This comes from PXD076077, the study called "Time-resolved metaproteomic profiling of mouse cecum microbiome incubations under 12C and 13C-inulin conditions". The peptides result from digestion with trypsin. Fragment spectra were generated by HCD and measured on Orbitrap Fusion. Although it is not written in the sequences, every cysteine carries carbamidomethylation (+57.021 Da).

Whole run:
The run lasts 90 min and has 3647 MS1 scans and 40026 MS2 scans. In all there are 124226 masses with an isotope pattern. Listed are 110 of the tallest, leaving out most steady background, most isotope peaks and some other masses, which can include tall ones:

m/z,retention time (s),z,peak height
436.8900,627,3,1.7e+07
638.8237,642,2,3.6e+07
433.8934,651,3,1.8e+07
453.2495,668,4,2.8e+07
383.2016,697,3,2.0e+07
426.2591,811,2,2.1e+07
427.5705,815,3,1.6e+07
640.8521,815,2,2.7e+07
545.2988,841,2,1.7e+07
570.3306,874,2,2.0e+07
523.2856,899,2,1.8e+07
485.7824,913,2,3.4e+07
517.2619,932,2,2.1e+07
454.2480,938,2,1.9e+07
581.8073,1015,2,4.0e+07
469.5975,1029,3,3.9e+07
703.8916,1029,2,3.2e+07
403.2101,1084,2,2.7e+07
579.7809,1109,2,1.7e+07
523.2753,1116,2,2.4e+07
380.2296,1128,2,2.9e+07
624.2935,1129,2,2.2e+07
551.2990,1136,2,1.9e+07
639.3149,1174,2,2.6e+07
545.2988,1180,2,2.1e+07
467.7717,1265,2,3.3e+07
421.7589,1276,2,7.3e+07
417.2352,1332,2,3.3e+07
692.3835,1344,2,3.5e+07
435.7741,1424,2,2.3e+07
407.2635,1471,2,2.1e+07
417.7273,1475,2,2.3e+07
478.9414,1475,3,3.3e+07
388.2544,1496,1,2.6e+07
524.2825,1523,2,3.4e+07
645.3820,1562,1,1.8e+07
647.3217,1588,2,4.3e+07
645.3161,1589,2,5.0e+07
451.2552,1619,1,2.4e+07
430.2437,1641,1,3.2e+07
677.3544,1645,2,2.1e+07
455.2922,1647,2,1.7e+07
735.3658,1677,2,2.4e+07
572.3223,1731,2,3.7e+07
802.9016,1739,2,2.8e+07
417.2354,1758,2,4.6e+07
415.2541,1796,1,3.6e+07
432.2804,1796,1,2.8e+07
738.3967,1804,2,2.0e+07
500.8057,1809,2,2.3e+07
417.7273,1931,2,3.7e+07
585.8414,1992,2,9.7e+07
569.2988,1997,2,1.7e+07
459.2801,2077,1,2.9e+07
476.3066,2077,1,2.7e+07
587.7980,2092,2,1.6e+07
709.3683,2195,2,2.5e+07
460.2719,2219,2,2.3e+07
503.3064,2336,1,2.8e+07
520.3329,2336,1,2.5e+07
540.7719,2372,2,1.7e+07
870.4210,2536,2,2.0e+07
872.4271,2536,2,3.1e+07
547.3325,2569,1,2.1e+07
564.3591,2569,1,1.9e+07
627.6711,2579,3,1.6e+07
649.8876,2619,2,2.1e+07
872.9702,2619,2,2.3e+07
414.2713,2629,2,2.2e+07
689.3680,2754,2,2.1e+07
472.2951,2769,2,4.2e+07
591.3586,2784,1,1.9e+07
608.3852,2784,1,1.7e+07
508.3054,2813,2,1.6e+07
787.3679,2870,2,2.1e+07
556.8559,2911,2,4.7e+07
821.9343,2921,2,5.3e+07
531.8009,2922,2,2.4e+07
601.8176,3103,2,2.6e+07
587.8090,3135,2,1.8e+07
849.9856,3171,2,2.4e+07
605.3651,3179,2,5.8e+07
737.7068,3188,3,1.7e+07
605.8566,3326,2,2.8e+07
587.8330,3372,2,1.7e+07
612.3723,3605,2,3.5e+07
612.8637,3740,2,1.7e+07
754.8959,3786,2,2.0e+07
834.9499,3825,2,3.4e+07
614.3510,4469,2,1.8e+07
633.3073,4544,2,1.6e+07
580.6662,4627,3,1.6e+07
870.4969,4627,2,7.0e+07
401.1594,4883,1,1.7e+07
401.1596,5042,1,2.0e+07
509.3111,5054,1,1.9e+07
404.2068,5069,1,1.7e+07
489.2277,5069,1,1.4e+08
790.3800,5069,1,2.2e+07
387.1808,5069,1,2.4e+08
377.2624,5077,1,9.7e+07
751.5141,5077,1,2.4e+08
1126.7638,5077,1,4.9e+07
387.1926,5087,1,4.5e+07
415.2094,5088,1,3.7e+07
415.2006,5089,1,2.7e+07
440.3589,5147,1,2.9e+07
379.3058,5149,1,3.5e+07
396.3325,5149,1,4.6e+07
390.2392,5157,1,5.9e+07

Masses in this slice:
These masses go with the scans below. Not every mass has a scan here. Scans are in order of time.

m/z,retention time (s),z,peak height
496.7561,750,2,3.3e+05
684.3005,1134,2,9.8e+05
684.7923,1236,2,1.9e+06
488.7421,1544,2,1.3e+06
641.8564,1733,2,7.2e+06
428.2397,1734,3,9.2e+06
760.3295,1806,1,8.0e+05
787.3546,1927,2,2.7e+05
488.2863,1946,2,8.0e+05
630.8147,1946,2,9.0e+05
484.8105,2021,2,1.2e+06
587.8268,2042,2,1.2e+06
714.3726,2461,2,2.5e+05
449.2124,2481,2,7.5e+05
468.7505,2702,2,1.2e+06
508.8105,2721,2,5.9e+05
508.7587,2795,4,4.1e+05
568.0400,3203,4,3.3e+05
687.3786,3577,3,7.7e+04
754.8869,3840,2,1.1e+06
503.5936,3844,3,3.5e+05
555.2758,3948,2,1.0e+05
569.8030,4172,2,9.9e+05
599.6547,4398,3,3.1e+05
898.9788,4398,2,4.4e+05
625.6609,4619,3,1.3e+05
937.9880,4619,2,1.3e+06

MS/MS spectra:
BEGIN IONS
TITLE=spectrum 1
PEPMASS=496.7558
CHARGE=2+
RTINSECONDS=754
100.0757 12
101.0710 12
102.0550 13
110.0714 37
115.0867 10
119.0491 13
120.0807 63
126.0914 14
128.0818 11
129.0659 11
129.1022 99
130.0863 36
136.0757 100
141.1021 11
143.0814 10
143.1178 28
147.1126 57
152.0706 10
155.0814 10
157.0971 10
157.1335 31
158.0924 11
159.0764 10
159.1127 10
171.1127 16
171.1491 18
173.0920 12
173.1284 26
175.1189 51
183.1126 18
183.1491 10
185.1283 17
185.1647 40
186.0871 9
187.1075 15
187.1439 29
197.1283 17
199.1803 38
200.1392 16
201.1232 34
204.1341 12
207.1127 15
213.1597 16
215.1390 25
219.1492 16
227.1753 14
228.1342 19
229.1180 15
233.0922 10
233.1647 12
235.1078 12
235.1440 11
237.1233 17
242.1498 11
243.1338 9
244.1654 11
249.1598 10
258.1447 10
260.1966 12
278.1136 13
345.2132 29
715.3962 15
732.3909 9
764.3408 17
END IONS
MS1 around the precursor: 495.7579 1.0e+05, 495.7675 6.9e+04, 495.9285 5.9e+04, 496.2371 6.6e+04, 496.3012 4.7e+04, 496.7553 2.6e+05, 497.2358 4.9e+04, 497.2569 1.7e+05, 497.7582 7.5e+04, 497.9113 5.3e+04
Leading candidate: YNAAEVPTK
Assignment confidence: 90%
Peak assignments: 102.06 imm(E), 129.10 y1-H2O, 130.09 y1-NH3, 136.08 imm(Y), 147.11 y1, 278.11 b2, 345.21 y3, 715.40 y7

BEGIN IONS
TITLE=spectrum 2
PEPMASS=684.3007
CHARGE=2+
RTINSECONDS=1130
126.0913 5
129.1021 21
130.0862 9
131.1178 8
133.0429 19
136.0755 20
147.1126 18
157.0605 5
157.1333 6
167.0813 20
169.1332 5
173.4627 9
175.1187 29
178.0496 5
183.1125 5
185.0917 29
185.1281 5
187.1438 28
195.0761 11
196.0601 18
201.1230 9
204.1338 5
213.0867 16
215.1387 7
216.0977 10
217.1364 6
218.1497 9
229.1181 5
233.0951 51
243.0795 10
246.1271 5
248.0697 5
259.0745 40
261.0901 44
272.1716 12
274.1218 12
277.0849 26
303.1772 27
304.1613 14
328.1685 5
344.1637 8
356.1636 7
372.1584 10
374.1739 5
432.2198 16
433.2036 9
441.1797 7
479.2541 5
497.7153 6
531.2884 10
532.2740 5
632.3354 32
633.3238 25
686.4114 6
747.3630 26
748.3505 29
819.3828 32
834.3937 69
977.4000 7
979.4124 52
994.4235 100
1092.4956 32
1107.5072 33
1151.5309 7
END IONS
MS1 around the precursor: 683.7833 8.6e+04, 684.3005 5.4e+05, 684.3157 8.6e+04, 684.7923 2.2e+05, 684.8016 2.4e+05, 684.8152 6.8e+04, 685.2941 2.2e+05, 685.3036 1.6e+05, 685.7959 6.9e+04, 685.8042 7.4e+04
Leading candidate: EMICSDTVEQR
Assignment confidence: 99%
Peak assignments: 133.04 imm(C(cam)), 175.12 y1, 183.11 int. TV-H2O, 201.12 int. TV, 229.12 int. VE, 233.10 a2, 243.08 b2-H2O, 246.13 int. IC-CO, 248.07 int. CS, 261.09 b2, 274.12 int. IC, 303.18 y2, 356.16 b3-H2O, 374.17 b3, 432.22 y3, 497.72 y8 2+, 531.29 y4, 632.34 y5, 747.36 y6, 834.39 y7, 977.40 y8-NH3, 994.42 y8, 1107.51 y9

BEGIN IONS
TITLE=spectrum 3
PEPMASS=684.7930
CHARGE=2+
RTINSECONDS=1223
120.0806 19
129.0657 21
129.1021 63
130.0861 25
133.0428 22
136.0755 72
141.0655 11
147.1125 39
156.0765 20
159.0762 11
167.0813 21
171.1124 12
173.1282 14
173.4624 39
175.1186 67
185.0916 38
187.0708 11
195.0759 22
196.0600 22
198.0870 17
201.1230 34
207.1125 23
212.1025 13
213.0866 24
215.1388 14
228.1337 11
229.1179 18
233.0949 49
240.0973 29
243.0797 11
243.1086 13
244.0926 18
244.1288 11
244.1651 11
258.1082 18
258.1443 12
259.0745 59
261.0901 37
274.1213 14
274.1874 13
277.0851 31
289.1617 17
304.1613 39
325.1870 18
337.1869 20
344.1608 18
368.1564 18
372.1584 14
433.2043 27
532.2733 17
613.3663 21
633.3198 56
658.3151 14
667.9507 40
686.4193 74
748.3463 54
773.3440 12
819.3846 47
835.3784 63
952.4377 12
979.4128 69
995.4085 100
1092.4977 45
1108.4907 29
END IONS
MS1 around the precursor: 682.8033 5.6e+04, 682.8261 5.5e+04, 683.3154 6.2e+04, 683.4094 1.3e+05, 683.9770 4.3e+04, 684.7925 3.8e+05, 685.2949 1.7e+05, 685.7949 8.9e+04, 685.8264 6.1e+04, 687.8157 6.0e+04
Leading candidate: EM(+15.99)ICADTVEER
Assignment confidence: 85%
Other candidates: EMICSDTVEER (5%)
Different peptides fit this precursor.
Peak assignments (first sequence): 133.04 imm(C(cam)), 175.12 y1, 213.09 b2-CH4SO, 259.07 b2-H2O, 277.09 b2, 304.16 y2, 372.16 b3-H2O, 433.20 y3, 532.27 y4, 633.32 y5, 748.35 y6, 819.38 y7, 979.41 y8, 1092.50 y9

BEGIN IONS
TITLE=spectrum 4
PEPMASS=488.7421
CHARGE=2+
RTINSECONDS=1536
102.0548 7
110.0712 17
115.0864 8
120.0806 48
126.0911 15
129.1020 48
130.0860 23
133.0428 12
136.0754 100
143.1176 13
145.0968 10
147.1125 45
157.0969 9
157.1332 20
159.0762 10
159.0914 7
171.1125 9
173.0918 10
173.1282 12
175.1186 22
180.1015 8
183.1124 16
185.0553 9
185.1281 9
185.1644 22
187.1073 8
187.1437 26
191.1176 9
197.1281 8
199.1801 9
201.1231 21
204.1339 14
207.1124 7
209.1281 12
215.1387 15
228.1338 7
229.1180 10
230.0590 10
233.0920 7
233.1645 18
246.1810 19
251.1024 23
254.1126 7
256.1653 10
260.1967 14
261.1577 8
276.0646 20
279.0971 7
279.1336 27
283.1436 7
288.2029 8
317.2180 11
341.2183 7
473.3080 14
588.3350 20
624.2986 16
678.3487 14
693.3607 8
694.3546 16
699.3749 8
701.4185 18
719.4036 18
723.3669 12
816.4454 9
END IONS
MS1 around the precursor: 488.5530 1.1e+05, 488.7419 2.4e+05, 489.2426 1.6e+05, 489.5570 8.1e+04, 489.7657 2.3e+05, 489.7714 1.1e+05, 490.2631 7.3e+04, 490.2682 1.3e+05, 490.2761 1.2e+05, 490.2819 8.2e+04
Leading candidate: CDIDGVGIK
Assignment confidence: 99%
Peak assignments: 129.10 y1-H2O, 130.09 y1-NH3, 133.04 a1, 147.11 y1, 260.20 y2, 276.06 b2, 317.22 y3, 473.31 y5, 588.34 y6, 701.42 y7, 816.45 y8

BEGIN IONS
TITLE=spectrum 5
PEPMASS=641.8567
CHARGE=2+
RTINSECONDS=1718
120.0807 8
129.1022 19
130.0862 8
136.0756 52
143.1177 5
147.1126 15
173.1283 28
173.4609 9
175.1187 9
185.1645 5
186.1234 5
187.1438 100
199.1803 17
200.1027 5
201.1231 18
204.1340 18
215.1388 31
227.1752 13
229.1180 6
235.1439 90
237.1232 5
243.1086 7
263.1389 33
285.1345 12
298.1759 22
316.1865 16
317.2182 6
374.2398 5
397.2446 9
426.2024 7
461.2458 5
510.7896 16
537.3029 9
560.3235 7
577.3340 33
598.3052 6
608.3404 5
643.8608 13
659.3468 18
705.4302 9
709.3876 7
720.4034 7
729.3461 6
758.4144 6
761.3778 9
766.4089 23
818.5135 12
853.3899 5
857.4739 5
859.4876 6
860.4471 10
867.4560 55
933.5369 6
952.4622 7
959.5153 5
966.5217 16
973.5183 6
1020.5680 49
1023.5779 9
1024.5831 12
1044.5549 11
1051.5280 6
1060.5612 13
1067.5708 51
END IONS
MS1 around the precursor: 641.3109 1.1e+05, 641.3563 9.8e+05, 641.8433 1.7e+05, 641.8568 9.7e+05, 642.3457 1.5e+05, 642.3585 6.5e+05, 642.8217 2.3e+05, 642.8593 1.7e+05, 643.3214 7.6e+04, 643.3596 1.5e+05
Leading candidate: YVSDLKPYIGK
Assignment confidence: 99%
Peak assignments: 129.10 y1-H2O, 130.09 y1-NH3, 136.08 imm(Y), 147.11 y1, 186.12 y2-H2O, 204.13 y2, 235.14 a2, 263.14 b2, 317.22 y3, 510.79 y9 2+, 560.32 y10 2+, 577.33 y5, 705.43 y6, 818.51 y7, 933.54 y8, 1020.57 y9

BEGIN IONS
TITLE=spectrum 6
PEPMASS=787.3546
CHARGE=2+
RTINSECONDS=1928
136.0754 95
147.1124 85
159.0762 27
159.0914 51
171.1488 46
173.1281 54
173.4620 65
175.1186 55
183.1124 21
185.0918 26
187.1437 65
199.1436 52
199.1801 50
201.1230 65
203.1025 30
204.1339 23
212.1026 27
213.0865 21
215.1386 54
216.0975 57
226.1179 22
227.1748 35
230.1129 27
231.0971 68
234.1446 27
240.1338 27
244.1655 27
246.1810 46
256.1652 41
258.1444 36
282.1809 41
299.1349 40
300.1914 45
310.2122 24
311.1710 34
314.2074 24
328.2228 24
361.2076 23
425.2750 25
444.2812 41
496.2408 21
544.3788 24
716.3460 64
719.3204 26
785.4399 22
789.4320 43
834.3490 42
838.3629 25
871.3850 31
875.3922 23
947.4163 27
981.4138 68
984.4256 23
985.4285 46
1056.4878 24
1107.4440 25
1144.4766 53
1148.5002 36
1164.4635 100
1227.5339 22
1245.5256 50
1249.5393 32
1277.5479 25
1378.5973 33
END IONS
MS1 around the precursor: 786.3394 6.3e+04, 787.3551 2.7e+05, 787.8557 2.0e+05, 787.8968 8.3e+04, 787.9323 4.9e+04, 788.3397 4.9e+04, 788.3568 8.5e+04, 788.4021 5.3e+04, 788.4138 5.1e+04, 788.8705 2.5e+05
Leading candidate: ISQTYFDENDDVK
Assignment confidence: 99%
Peak assignments: 136.08 imm(Y), 147.11 y1, 173.13 a2, 183.11 b2-H2O, 201.12 b2, 246.18 y2, 311.17 b3-H2O, 361.21 y3, 719.32 y6, 834.35 y7, 838.36 b7-NH3, 981.41 y8, 984.43 b8, 1144.48 y9, 1245.53 y10

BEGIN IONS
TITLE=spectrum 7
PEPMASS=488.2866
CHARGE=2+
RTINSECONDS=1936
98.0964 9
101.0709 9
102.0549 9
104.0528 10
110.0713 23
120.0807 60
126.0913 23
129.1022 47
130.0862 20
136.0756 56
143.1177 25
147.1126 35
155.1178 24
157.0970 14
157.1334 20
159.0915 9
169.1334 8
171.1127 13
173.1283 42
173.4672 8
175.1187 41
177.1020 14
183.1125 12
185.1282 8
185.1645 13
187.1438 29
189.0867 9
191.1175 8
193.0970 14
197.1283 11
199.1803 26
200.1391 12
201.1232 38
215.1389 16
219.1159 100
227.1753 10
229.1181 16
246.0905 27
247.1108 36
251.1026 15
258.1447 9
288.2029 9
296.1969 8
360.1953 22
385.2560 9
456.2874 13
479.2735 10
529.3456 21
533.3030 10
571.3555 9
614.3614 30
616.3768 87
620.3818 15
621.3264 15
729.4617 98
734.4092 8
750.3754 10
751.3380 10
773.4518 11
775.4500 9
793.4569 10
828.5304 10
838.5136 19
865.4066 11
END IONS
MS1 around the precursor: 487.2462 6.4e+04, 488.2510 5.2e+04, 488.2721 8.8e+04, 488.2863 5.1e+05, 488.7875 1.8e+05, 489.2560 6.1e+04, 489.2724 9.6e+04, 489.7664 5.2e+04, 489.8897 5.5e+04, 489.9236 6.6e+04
Leading candidate: M(+15.99)VISGALLR
Assignment confidence: 99%
Peak assignments: 104.05 imm(M), 175.12 y1, 183.11 b2-CH4SO, 219.12 a2, 247.11 b2, 258.14 int. ISG, 288.20 y2, 296.20 b3-CH4SO, 360.20 b3, 456.29 prec-CH4SO 2+, 529.35 y5, 616.38 y6, 729.46 y7, 828.53 y8

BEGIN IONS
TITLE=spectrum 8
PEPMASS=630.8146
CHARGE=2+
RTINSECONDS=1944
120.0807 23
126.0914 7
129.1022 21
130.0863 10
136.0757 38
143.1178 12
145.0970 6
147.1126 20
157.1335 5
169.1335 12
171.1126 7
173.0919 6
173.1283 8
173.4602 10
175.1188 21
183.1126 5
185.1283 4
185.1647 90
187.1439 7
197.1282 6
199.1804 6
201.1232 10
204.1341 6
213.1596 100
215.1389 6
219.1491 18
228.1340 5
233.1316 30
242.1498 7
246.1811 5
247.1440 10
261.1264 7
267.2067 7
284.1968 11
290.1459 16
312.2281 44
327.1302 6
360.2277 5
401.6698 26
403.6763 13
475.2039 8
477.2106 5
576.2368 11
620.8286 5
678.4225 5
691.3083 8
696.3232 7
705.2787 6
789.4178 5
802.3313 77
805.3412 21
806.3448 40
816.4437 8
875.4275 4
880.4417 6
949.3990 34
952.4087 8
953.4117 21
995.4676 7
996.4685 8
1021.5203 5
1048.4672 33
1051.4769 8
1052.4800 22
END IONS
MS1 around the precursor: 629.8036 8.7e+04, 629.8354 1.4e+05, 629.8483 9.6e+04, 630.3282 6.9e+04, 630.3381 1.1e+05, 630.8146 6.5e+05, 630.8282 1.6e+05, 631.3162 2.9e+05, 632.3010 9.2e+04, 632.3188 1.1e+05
Leading candidate: VIVFPEGNDDR
Assignment confidence: 99%
Peak assignments: 120.08 imm(F), 175.12 y1, 185.16 a2, 213.16 b2, 219.15 int. VF-CO, 247.14 int. VF, 290.15 y2, 312.23 b3, 360.23 int. IVF, 401.67 y7 2+, 475.20 y8 2+, 576.24 y5, 705.28 y6, 802.33 y7, 949.40 y8, 1048.47 y9

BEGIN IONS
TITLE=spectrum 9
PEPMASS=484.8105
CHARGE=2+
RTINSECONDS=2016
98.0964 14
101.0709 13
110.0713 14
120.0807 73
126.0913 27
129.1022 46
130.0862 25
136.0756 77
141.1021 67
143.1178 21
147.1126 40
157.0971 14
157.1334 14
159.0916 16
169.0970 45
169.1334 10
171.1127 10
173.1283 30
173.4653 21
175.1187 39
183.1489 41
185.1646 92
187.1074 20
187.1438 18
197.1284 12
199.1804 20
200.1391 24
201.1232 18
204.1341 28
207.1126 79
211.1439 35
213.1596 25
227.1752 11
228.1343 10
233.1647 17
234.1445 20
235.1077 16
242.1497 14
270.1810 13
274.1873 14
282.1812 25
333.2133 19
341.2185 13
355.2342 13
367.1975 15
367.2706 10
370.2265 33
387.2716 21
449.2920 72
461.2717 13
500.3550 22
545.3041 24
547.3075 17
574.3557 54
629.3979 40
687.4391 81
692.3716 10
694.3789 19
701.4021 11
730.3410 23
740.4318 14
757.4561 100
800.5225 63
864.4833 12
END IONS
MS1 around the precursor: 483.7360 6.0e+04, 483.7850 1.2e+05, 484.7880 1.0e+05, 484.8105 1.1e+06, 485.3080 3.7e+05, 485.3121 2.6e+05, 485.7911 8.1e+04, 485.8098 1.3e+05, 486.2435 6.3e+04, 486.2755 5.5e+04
Leading candidate: APLILQVSK
Assignment confidence: 99%
Peak assignments: 101.07 imm(Q), 129.10 y1-H2O, 130.09 y1-NH3, 141.10 a2, 147.11 y1, 169.10 b2, 234.14 y2, 282.18 b3, 333.21 y3, 341.22 int. LQV, 355.23 int. ILQ, 449.29 y8 2+, 461.27 y4, 574.36 y5, 687.44 y6, 800.52 y7

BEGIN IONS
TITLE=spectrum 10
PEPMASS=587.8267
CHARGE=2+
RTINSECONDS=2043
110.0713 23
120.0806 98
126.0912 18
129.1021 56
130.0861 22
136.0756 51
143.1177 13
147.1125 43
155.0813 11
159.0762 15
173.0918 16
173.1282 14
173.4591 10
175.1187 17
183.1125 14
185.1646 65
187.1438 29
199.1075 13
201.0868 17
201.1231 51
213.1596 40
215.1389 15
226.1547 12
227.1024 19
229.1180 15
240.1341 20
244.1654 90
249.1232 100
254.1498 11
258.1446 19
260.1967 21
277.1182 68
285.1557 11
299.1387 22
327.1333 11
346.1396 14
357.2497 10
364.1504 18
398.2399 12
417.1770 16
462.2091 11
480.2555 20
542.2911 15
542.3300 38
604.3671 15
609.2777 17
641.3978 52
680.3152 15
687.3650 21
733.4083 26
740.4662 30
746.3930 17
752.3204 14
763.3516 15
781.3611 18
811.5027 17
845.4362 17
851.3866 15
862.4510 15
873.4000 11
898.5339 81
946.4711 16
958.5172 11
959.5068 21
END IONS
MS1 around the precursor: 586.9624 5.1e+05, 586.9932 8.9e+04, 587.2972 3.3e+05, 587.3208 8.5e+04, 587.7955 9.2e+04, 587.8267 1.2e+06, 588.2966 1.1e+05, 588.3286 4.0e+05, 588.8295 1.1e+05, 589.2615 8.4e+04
Leading candidate: FESAVVGGAIPK
Assignment confidence: 99%
Peak assignments: 120.08 imm(F), 129.10 y1-H2O, 130.09 y1-NH3, 147.11 y1, 159.08 int. SA, 226.15 y2-H2O, 240.13 int. SAV-H2O, 244.17 y2, 249.12 a2, 258.14 int. SAV, 277.12 b2, 285.16 int. VGGA, 346.14 b3-H2O, 357.25 y3, 364.15 b3, 417.18 b4-H2O, 542.33 y6, 641.40 y7, 740.47 y8, 811.50 y9, 898.53 y10

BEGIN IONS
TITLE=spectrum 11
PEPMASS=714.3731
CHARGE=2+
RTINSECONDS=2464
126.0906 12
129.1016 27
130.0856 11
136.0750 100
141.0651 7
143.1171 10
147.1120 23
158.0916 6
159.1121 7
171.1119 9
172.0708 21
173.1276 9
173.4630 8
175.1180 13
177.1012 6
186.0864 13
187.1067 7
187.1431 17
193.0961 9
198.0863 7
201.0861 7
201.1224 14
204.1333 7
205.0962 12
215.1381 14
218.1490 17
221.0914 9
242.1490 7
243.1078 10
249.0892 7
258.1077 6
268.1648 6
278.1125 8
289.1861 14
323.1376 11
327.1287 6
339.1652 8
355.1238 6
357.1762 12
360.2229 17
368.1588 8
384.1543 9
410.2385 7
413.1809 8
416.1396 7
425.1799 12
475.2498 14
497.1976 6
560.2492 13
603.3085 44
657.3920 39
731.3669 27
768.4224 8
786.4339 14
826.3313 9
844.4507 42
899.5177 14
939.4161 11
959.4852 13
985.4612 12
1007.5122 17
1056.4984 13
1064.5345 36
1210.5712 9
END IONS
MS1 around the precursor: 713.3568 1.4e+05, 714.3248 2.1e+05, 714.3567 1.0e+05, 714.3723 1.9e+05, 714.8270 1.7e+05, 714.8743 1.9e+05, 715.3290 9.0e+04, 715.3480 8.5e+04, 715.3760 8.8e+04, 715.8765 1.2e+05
Leading candidate: ANDDLLEPGLAATK
Assignment confidence: 90%
Peak assignments: 129.10 y1-H2O, 130.09 y1-NH3, 147.11 y1, 158.09 a2, 186.09 b2, 416.14 b4, 657.39 y7, 768.42 y8-H2O, 786.43 y8, 899.52 y9

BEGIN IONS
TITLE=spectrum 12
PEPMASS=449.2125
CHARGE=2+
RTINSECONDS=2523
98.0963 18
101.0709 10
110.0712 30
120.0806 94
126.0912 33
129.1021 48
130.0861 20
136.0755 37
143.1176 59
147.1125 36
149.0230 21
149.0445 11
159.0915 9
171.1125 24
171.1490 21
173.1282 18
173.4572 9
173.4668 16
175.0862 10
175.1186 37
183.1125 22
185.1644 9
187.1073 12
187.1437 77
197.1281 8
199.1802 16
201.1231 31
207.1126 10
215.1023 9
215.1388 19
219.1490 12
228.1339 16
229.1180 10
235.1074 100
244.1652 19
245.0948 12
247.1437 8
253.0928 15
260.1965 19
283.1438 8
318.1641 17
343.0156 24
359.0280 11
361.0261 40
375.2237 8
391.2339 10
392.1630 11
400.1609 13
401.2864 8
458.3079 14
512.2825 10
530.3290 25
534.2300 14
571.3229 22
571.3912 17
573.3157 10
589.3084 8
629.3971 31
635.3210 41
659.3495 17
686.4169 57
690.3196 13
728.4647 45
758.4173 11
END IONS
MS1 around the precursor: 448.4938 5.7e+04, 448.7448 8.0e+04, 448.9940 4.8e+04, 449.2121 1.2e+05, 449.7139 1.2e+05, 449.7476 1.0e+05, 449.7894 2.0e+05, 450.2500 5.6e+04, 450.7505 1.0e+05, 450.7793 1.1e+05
Leading candidate: unknown

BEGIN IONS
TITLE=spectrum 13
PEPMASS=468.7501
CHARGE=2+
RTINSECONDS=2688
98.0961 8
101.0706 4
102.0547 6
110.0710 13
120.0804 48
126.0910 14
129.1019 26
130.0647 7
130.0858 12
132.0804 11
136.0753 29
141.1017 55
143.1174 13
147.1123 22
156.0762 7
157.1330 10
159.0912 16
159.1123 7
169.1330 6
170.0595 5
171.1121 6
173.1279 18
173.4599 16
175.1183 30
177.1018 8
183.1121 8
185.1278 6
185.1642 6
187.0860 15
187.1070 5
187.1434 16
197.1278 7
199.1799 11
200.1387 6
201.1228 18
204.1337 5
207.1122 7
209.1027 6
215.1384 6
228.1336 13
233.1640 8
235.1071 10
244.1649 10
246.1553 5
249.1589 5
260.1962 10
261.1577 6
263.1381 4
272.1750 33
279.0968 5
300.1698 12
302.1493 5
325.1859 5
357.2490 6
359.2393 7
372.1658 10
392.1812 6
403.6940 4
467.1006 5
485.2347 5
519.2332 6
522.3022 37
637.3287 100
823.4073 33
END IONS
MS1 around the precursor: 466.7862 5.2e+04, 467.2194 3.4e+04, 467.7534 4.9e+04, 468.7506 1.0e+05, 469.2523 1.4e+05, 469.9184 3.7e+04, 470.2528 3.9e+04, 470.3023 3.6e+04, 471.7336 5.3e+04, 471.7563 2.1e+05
Leading candidate: LWDYLAR
Assignment confidence: 99%
Peak assignments: 136.08 imm(Y), 159.09 imm(W), 175.12 y1, 246.16 y2, 272.18 a2, 300.17 b2, 359.24 y3, 392.18 int. DYL, 403.69 y6-NH3 2+, 522.30 y4, 637.33 y5, 823.41 y6

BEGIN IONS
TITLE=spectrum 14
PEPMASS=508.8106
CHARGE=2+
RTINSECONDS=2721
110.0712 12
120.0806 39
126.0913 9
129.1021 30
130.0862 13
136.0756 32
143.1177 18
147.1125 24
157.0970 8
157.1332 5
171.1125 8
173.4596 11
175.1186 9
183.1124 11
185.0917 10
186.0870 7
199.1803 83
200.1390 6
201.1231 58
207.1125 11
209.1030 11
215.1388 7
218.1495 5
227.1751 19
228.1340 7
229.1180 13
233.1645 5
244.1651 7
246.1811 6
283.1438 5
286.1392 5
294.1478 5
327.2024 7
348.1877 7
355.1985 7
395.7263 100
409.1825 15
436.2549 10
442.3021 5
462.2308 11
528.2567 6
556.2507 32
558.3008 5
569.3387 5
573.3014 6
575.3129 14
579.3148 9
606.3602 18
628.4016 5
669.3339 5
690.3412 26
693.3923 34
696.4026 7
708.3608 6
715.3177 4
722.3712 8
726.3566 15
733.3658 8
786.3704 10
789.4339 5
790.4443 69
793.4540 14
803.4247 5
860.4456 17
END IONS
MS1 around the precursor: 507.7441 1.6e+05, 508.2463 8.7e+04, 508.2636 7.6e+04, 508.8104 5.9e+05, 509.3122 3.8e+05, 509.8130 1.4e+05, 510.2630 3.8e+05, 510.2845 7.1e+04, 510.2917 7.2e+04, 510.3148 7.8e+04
Leading candidate: LIPSGIFAAK
Assignment confidence: 99%
Peak assignments: 120.08 imm(F), 129.10 y1-H2O, 130.09 y1-NH3, 143.12 int. GI-CO, 147.11 y1, 157.10 int. PS-CO, 171.11 int. GI, 185.09 int. PS, 199.18 a2, 200.14 y2-H2O, 201.12 y2-NH3, 218.15 y2, 227.18 b2, 355.20 int. IPSG, 395.73 y8 2+, 436.25 y4, 573.30 int. PSGIFA, 606.36 y6, 693.39 y7, 790.44 y8

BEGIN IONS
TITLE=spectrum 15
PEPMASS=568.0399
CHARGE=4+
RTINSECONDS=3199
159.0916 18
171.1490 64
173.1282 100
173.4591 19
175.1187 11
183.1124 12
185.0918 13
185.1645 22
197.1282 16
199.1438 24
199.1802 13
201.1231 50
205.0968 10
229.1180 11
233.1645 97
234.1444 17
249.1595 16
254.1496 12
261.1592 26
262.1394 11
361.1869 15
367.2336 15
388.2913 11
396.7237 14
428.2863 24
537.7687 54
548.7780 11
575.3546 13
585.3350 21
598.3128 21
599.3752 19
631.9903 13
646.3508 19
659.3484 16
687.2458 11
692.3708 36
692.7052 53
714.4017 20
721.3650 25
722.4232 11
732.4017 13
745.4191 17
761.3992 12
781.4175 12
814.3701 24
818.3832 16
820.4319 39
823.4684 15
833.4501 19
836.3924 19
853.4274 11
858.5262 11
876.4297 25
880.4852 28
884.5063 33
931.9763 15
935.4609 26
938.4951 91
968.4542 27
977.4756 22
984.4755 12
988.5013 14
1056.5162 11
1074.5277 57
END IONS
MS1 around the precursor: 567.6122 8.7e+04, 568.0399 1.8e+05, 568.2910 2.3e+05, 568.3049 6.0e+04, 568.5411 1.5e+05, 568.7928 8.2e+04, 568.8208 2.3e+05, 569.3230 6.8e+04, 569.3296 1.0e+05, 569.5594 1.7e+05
Leading candidate: FLDPPLHEFVPTEEDDIKK
Assignment confidence: 90%
Peak assignments: 233.16 a2, 261.16 b2, 388.29 y3, 537.77 y9 2+, 548.78 b9 2+, 598.31 b10 2+, 631.99 y16 3+, 687.25 int. PTEEDD, 721.37 int. PPLHEF, 820.43 b7, 876.43 y7, 977.48 y8, 1056.52 y9-H2O, 1074.53 y9

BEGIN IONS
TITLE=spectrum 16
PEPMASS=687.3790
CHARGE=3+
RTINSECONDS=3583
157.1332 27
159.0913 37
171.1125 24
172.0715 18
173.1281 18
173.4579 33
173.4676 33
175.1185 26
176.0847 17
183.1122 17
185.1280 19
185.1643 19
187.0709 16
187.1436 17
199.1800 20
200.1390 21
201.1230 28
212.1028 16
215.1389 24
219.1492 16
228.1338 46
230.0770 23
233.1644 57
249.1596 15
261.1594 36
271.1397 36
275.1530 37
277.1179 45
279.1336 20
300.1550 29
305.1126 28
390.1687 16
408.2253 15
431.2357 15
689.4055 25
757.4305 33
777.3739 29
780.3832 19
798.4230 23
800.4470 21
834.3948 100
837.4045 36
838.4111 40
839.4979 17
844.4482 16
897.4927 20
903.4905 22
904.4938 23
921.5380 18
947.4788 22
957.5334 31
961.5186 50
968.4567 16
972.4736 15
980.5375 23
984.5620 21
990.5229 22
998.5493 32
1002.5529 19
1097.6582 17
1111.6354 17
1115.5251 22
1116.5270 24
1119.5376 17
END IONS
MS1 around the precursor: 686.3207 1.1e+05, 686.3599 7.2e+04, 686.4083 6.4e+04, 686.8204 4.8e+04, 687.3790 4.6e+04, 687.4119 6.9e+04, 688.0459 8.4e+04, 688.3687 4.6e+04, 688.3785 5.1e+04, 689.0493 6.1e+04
Leading candidate: ALADLKDAVTIIGGGDSTAAAK with an M+2 precursor
Assignment confidence: 90%
Peak assignments: 157.13 a2, 172.07 int. GGG, 185.13 b2, 200.14 y2-H2O, 201.12 y2-NH3, 228.13 int. IGG, 230.08 int. GGD, 300.16 int. LAD, 777.37 y9, 798.42 b8, 834.39 y10, 897.49 b9, 947.48 y11, 980.54 b10-H2O, 998.55 b10, 1111.64 b11

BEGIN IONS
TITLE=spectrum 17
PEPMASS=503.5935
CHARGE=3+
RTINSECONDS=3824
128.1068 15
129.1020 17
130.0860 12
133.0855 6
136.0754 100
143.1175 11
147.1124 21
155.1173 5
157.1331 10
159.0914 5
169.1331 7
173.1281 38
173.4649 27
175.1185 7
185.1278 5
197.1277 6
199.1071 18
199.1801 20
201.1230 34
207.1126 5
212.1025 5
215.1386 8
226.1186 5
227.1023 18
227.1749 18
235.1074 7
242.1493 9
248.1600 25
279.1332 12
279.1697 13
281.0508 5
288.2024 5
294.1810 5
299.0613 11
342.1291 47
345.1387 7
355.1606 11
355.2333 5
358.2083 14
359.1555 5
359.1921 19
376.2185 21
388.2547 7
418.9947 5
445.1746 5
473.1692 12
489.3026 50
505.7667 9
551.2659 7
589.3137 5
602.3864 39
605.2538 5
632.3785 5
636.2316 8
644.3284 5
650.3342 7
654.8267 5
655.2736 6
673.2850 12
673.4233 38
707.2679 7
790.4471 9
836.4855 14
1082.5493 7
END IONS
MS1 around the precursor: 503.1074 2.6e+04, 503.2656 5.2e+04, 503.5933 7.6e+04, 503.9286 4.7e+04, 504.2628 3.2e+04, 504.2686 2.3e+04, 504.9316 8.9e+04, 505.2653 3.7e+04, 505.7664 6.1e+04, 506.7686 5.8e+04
Leading candidate: VTPEDMYALIQTK
Assignment confidence: 99%
Peak assignments: 129.10 y1-H2O, 130.09 y1-NH3, 136.08 imm(Y), 147.11 y1, 157.13 int. AL-CO, 173.13 a2, 185.13 int. AL, 199.11 int. TP, 199.18 int. LI-CO, 201.12 b2, 207.11 int. YA-CO, 227.10 int. PE, 227.17 int. LI, 235.11 int. YA, 242.15 int. IQ, 248.16 y2, 342.13 int. PED, 355.23 int. LIQ, 358.21 y3-H2O, 359.19 y3-NH3, 376.22 y3, 473.17 int. PEDM, 489.30 y4, 602.39 y5, 636.23 int. PEDMY, 654.83 y11 2+, 655.27 b6-H2O, 673.29 b6, 673.42 y6, 707.27 int. PEDMYA, 836.49 y7, 1082.55 y9

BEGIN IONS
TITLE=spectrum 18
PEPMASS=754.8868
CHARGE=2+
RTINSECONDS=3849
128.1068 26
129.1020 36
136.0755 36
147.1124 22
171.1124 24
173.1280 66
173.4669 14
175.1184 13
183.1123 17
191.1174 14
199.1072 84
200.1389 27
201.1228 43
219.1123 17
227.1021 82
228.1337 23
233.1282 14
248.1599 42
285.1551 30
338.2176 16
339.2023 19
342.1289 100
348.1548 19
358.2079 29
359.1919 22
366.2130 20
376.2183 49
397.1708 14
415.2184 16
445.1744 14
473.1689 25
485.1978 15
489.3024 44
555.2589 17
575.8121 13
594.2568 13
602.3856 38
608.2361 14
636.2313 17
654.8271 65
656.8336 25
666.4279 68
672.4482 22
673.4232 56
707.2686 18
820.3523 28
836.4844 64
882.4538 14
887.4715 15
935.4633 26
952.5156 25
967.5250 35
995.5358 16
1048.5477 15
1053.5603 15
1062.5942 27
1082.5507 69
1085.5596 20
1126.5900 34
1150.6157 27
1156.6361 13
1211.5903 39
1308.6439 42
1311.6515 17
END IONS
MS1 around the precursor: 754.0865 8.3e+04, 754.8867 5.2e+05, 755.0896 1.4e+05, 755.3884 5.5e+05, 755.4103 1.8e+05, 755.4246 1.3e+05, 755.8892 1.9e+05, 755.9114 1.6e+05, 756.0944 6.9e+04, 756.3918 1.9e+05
Same neutral mass as scan 17, in a different charge state and at about the same time. Shared peaks include scan 17's y2, y3, y4, y5, y6, y7, y9 and y11 2+.
Leading candidate: VTPEDMYALIQTK
Assignment confidence: 99%
Peak assignments: 129.10 y1-H2O, 136.08 imm(Y), 147.11 y1, 171.11 int. TP-CO, 173.13 a2, 183.11 b2-H2O, 199.11 int. TP, 201.12 b2, 227.10 int. PE, 248.16 y2, 342.13 int. PED, 358.21 y3-H2O, 359.19 y3-NH3, 376.22 y3, 473.17 int. PEDM, 489.30 y4, 602.39 y5, 636.23 int. PEDMY, 654.83 y11 2+, 673.42 y6, 707.27 int. PEDMYA, 836.48 y7, 967.53 y8, 1082.55 y9, 1211.59 y10, 1308.64 y11

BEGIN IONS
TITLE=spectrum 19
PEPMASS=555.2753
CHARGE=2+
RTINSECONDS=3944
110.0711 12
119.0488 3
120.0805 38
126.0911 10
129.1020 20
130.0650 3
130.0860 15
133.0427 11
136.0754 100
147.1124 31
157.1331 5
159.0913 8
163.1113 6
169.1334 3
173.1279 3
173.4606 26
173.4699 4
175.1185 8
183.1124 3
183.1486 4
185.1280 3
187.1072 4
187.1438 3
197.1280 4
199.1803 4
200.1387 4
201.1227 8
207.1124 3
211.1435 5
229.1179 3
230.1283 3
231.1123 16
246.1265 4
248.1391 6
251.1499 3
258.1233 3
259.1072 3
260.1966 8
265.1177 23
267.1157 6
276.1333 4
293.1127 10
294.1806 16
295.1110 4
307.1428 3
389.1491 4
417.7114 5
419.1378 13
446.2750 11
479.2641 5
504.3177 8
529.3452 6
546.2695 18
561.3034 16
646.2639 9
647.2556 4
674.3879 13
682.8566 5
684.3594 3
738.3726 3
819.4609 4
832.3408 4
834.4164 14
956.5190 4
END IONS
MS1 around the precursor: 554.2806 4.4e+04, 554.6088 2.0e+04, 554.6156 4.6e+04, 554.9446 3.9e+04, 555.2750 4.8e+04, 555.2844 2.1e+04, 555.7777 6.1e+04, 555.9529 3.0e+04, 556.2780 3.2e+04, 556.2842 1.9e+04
Leading candidate: QFCIDWLK
Assignment confidence: 99%
Peak assignments: 120.08 imm(F), 129.10 y1-H2O, 130.09 y1-NH3, 133.04 imm(C(cam)), 147.11 y1, 159.09 imm(W), 248.14 a2, 258.12 b2-H2O, 259.11 b2-NH3, 260.20 y2, 276.13 b2, 389.15 int. CID, 417.71 y6 2+, 419.14 b3-NH3, 446.28 y3, 546.27 prec-H2O 2+, 561.30 y4, 646.26 b5-H2O, 674.39 y5, 832.34 b6-H2O, 834.42 y6

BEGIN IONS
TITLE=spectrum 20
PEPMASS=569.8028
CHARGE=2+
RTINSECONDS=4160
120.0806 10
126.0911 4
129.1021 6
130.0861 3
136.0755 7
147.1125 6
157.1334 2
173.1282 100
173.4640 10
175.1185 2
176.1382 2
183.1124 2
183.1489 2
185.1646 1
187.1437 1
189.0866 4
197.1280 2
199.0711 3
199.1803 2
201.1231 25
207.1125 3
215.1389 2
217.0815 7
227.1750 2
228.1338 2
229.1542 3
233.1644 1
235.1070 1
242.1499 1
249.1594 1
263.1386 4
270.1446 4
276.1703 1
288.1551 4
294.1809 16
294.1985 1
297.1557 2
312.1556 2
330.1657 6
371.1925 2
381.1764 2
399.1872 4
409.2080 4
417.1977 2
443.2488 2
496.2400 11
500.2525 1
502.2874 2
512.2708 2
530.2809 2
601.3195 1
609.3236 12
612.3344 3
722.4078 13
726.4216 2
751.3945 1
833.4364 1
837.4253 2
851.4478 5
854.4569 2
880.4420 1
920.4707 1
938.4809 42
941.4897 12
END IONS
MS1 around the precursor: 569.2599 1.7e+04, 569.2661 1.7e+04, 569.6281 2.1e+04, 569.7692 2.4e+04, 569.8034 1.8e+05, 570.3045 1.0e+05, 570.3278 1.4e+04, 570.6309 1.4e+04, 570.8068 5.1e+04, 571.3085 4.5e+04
Leading candidate: SLSELLSDFK
Assignment confidence: 99%
Peak assignments: 120.08 imm(F), 129.10 y1-H2O, 130.09 y1-NH3, 147.11 y1, 173.13 a2, 183.11 b2-H2O, 189.09 int. SE-CO, 199.07 int. SE-H2O, 199.18 int. LL-CO, 201.12 b2, 217.08 int. SE, 227.18 int. LL, 270.14 b3-H2O, 276.17 y2-H2O, 288.16 b3, 294.18 y2, 312.16 int. LSE-H2O, 330.17 int. LSE, 399.19 b4-H2O, 409.21 y3, 417.20 b4, 443.25 int. LSEL, 496.24 y4, 502.29 a5, 512.27 b5-H2O, 530.28 b5, 609.32 y5, 722.41 y6, 833.44 y7-H2O, 851.45 y7, 920.47 y8-H2O, 938.48 y8

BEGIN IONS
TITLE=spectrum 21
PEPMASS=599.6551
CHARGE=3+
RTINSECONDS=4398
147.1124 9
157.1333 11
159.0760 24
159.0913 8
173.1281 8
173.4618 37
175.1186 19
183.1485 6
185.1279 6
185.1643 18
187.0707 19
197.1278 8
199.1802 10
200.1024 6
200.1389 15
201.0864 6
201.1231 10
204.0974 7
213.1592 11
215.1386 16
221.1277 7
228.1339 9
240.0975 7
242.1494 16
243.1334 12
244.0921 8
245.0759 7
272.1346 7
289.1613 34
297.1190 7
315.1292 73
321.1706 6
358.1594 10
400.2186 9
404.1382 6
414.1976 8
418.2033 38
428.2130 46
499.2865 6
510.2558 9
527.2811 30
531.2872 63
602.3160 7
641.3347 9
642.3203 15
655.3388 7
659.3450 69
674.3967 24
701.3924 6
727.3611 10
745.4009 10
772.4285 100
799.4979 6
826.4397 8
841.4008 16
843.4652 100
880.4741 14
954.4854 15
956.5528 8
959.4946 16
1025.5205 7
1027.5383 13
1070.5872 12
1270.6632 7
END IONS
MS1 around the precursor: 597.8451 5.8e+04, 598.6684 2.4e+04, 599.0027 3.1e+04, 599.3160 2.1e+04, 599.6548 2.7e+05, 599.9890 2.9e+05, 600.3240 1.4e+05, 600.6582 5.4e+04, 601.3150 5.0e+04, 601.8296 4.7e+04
Leading candidate: DAQLVAENIALQLENR
Assignment confidence: 99%
Peak assignments: 157.13 int. IA-CO, 159.08 a2, 175.12 y1, 185.13 int. IA, 185.16 int. LV-CO, 187.07 b2, 200.10 int. AQ, 200.14 int. NI-CO, 201.09 int. AE, 213.16 int. LV, 215.14 int. LE-CO, 228.13 int. NI, 242.15 int. QL, 243.13 int. LE, 244.09 int. EN, 272.13 y2-NH3, 289.16 y2, 297.12 b3-H2O, 315.13 b3, 321.17 y5-H2O 2+, 400.22 a4, 414.20 int. VAEN, 418.20 y3, 428.21 b4, 499.29 a5, 510.26 b5-NH3, 527.28 b5, 531.29 y4, 641.33 y5-H2O, 642.32 y5-NH3, 659.35 y5, 727.36 b7, 772.43 y6, 826.44 y7-NH3, 841.40 b8, 843.47 y7, 954.49 b9, 956.55 y8, 1025.52 b10, 1070.59 y9, 1270.66 y11

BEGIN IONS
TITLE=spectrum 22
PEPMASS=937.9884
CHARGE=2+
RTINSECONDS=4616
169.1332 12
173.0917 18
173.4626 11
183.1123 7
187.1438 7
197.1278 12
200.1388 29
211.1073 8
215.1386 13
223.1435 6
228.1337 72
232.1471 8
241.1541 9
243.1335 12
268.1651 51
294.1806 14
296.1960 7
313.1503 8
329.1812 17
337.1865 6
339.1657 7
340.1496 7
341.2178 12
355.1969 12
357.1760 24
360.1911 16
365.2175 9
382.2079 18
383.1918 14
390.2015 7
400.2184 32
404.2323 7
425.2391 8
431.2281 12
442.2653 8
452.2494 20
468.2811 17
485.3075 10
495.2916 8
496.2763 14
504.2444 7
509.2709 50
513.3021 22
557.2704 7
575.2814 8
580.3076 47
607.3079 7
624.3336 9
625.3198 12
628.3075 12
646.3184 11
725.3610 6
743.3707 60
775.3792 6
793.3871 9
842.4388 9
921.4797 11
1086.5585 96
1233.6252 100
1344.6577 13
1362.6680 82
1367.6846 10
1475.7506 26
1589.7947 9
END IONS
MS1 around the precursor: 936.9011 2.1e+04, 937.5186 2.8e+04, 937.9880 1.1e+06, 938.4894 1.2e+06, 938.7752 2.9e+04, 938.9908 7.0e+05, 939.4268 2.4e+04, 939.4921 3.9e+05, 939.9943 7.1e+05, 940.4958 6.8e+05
Leading candidate: ATLNLEFFPVYAGSAFK
Assignment confidence: 99%
Peak assignments: 169.13 int. PV-CO, 173.09 b2, 187.14 int. TL-CO, 197.13 int. PV, 200.14 int. LN-CO, 215.14 int. TL, 228.13 int. LN, 243.13 int. LE, 268.17 b3-H2O, 294.18 y2, 329.18 int. TLN, 339.17 int. NLE-H2O, 341.22 int. LNL, 357.18 int. NLE, 360.19 int. PVY, 365.22 y3, 382.21 b4-H2O, 383.19 b4-NH3, 390.20 int. LEF, 400.22 b4, 431.23 int. PVYA, 442.27 int. TLNL, 452.25 y4, 485.31 a5, 495.29 b5-H2O, 496.28 b5-NH3, 504.24 int. NLEF, 509.27 y5, 513.30 b5, 575.28 int. PVYAGS, 580.31 y6, 624.33 b6-H2O, 625.32 b6-NH3, 725.36 y7-H2O, 743.37 y7, 842.44 y8, 921.48 y9-H2O, 1086.56 y10, 1233.63 y11, 1344.66 y12-H2O, 1362.67 y12, 1475.75 y13, 1589.79 y14

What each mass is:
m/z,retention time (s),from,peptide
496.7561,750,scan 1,YNAAEVPTK
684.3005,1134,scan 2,EMICSDTVEQR
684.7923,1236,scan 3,EM(+15.99)ICADTVEER
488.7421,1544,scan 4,CDIDGVGIK
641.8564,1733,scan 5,YVSDLKPYIGK
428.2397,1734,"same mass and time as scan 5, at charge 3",YVSDLKPYIGK
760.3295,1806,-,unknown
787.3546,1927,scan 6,ISQTYFDENDDVK
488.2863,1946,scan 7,M(+15.99)VISGALLR
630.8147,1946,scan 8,VIVFPEGNDDR
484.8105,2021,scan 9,APLILQVSK
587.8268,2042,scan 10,FESAVVGGAIPK
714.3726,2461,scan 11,ANDDLLEPGLAATK
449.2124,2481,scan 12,unknown
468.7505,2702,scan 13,LWDYLAR
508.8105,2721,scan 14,LIPSGIFAAK
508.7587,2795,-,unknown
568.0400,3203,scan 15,FLDPPLHEFVPTEEDDIKK
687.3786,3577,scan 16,ALADLKDAVTIIGGGDSTAAAK with an M+2 precursor
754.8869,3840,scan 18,VTPEDMYALIQTK
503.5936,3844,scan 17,VTPEDMYALIQTK
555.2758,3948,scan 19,QFCIDWLK
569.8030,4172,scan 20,SLSELLSDFK
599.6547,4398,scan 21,DAQLVAENIALQLENR
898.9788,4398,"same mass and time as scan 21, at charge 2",DAQLVAENIALQLENR
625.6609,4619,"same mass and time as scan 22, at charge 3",ATLNLEFFPVYAGSAFK
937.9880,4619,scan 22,ATLNLEFFPVYAGSAFK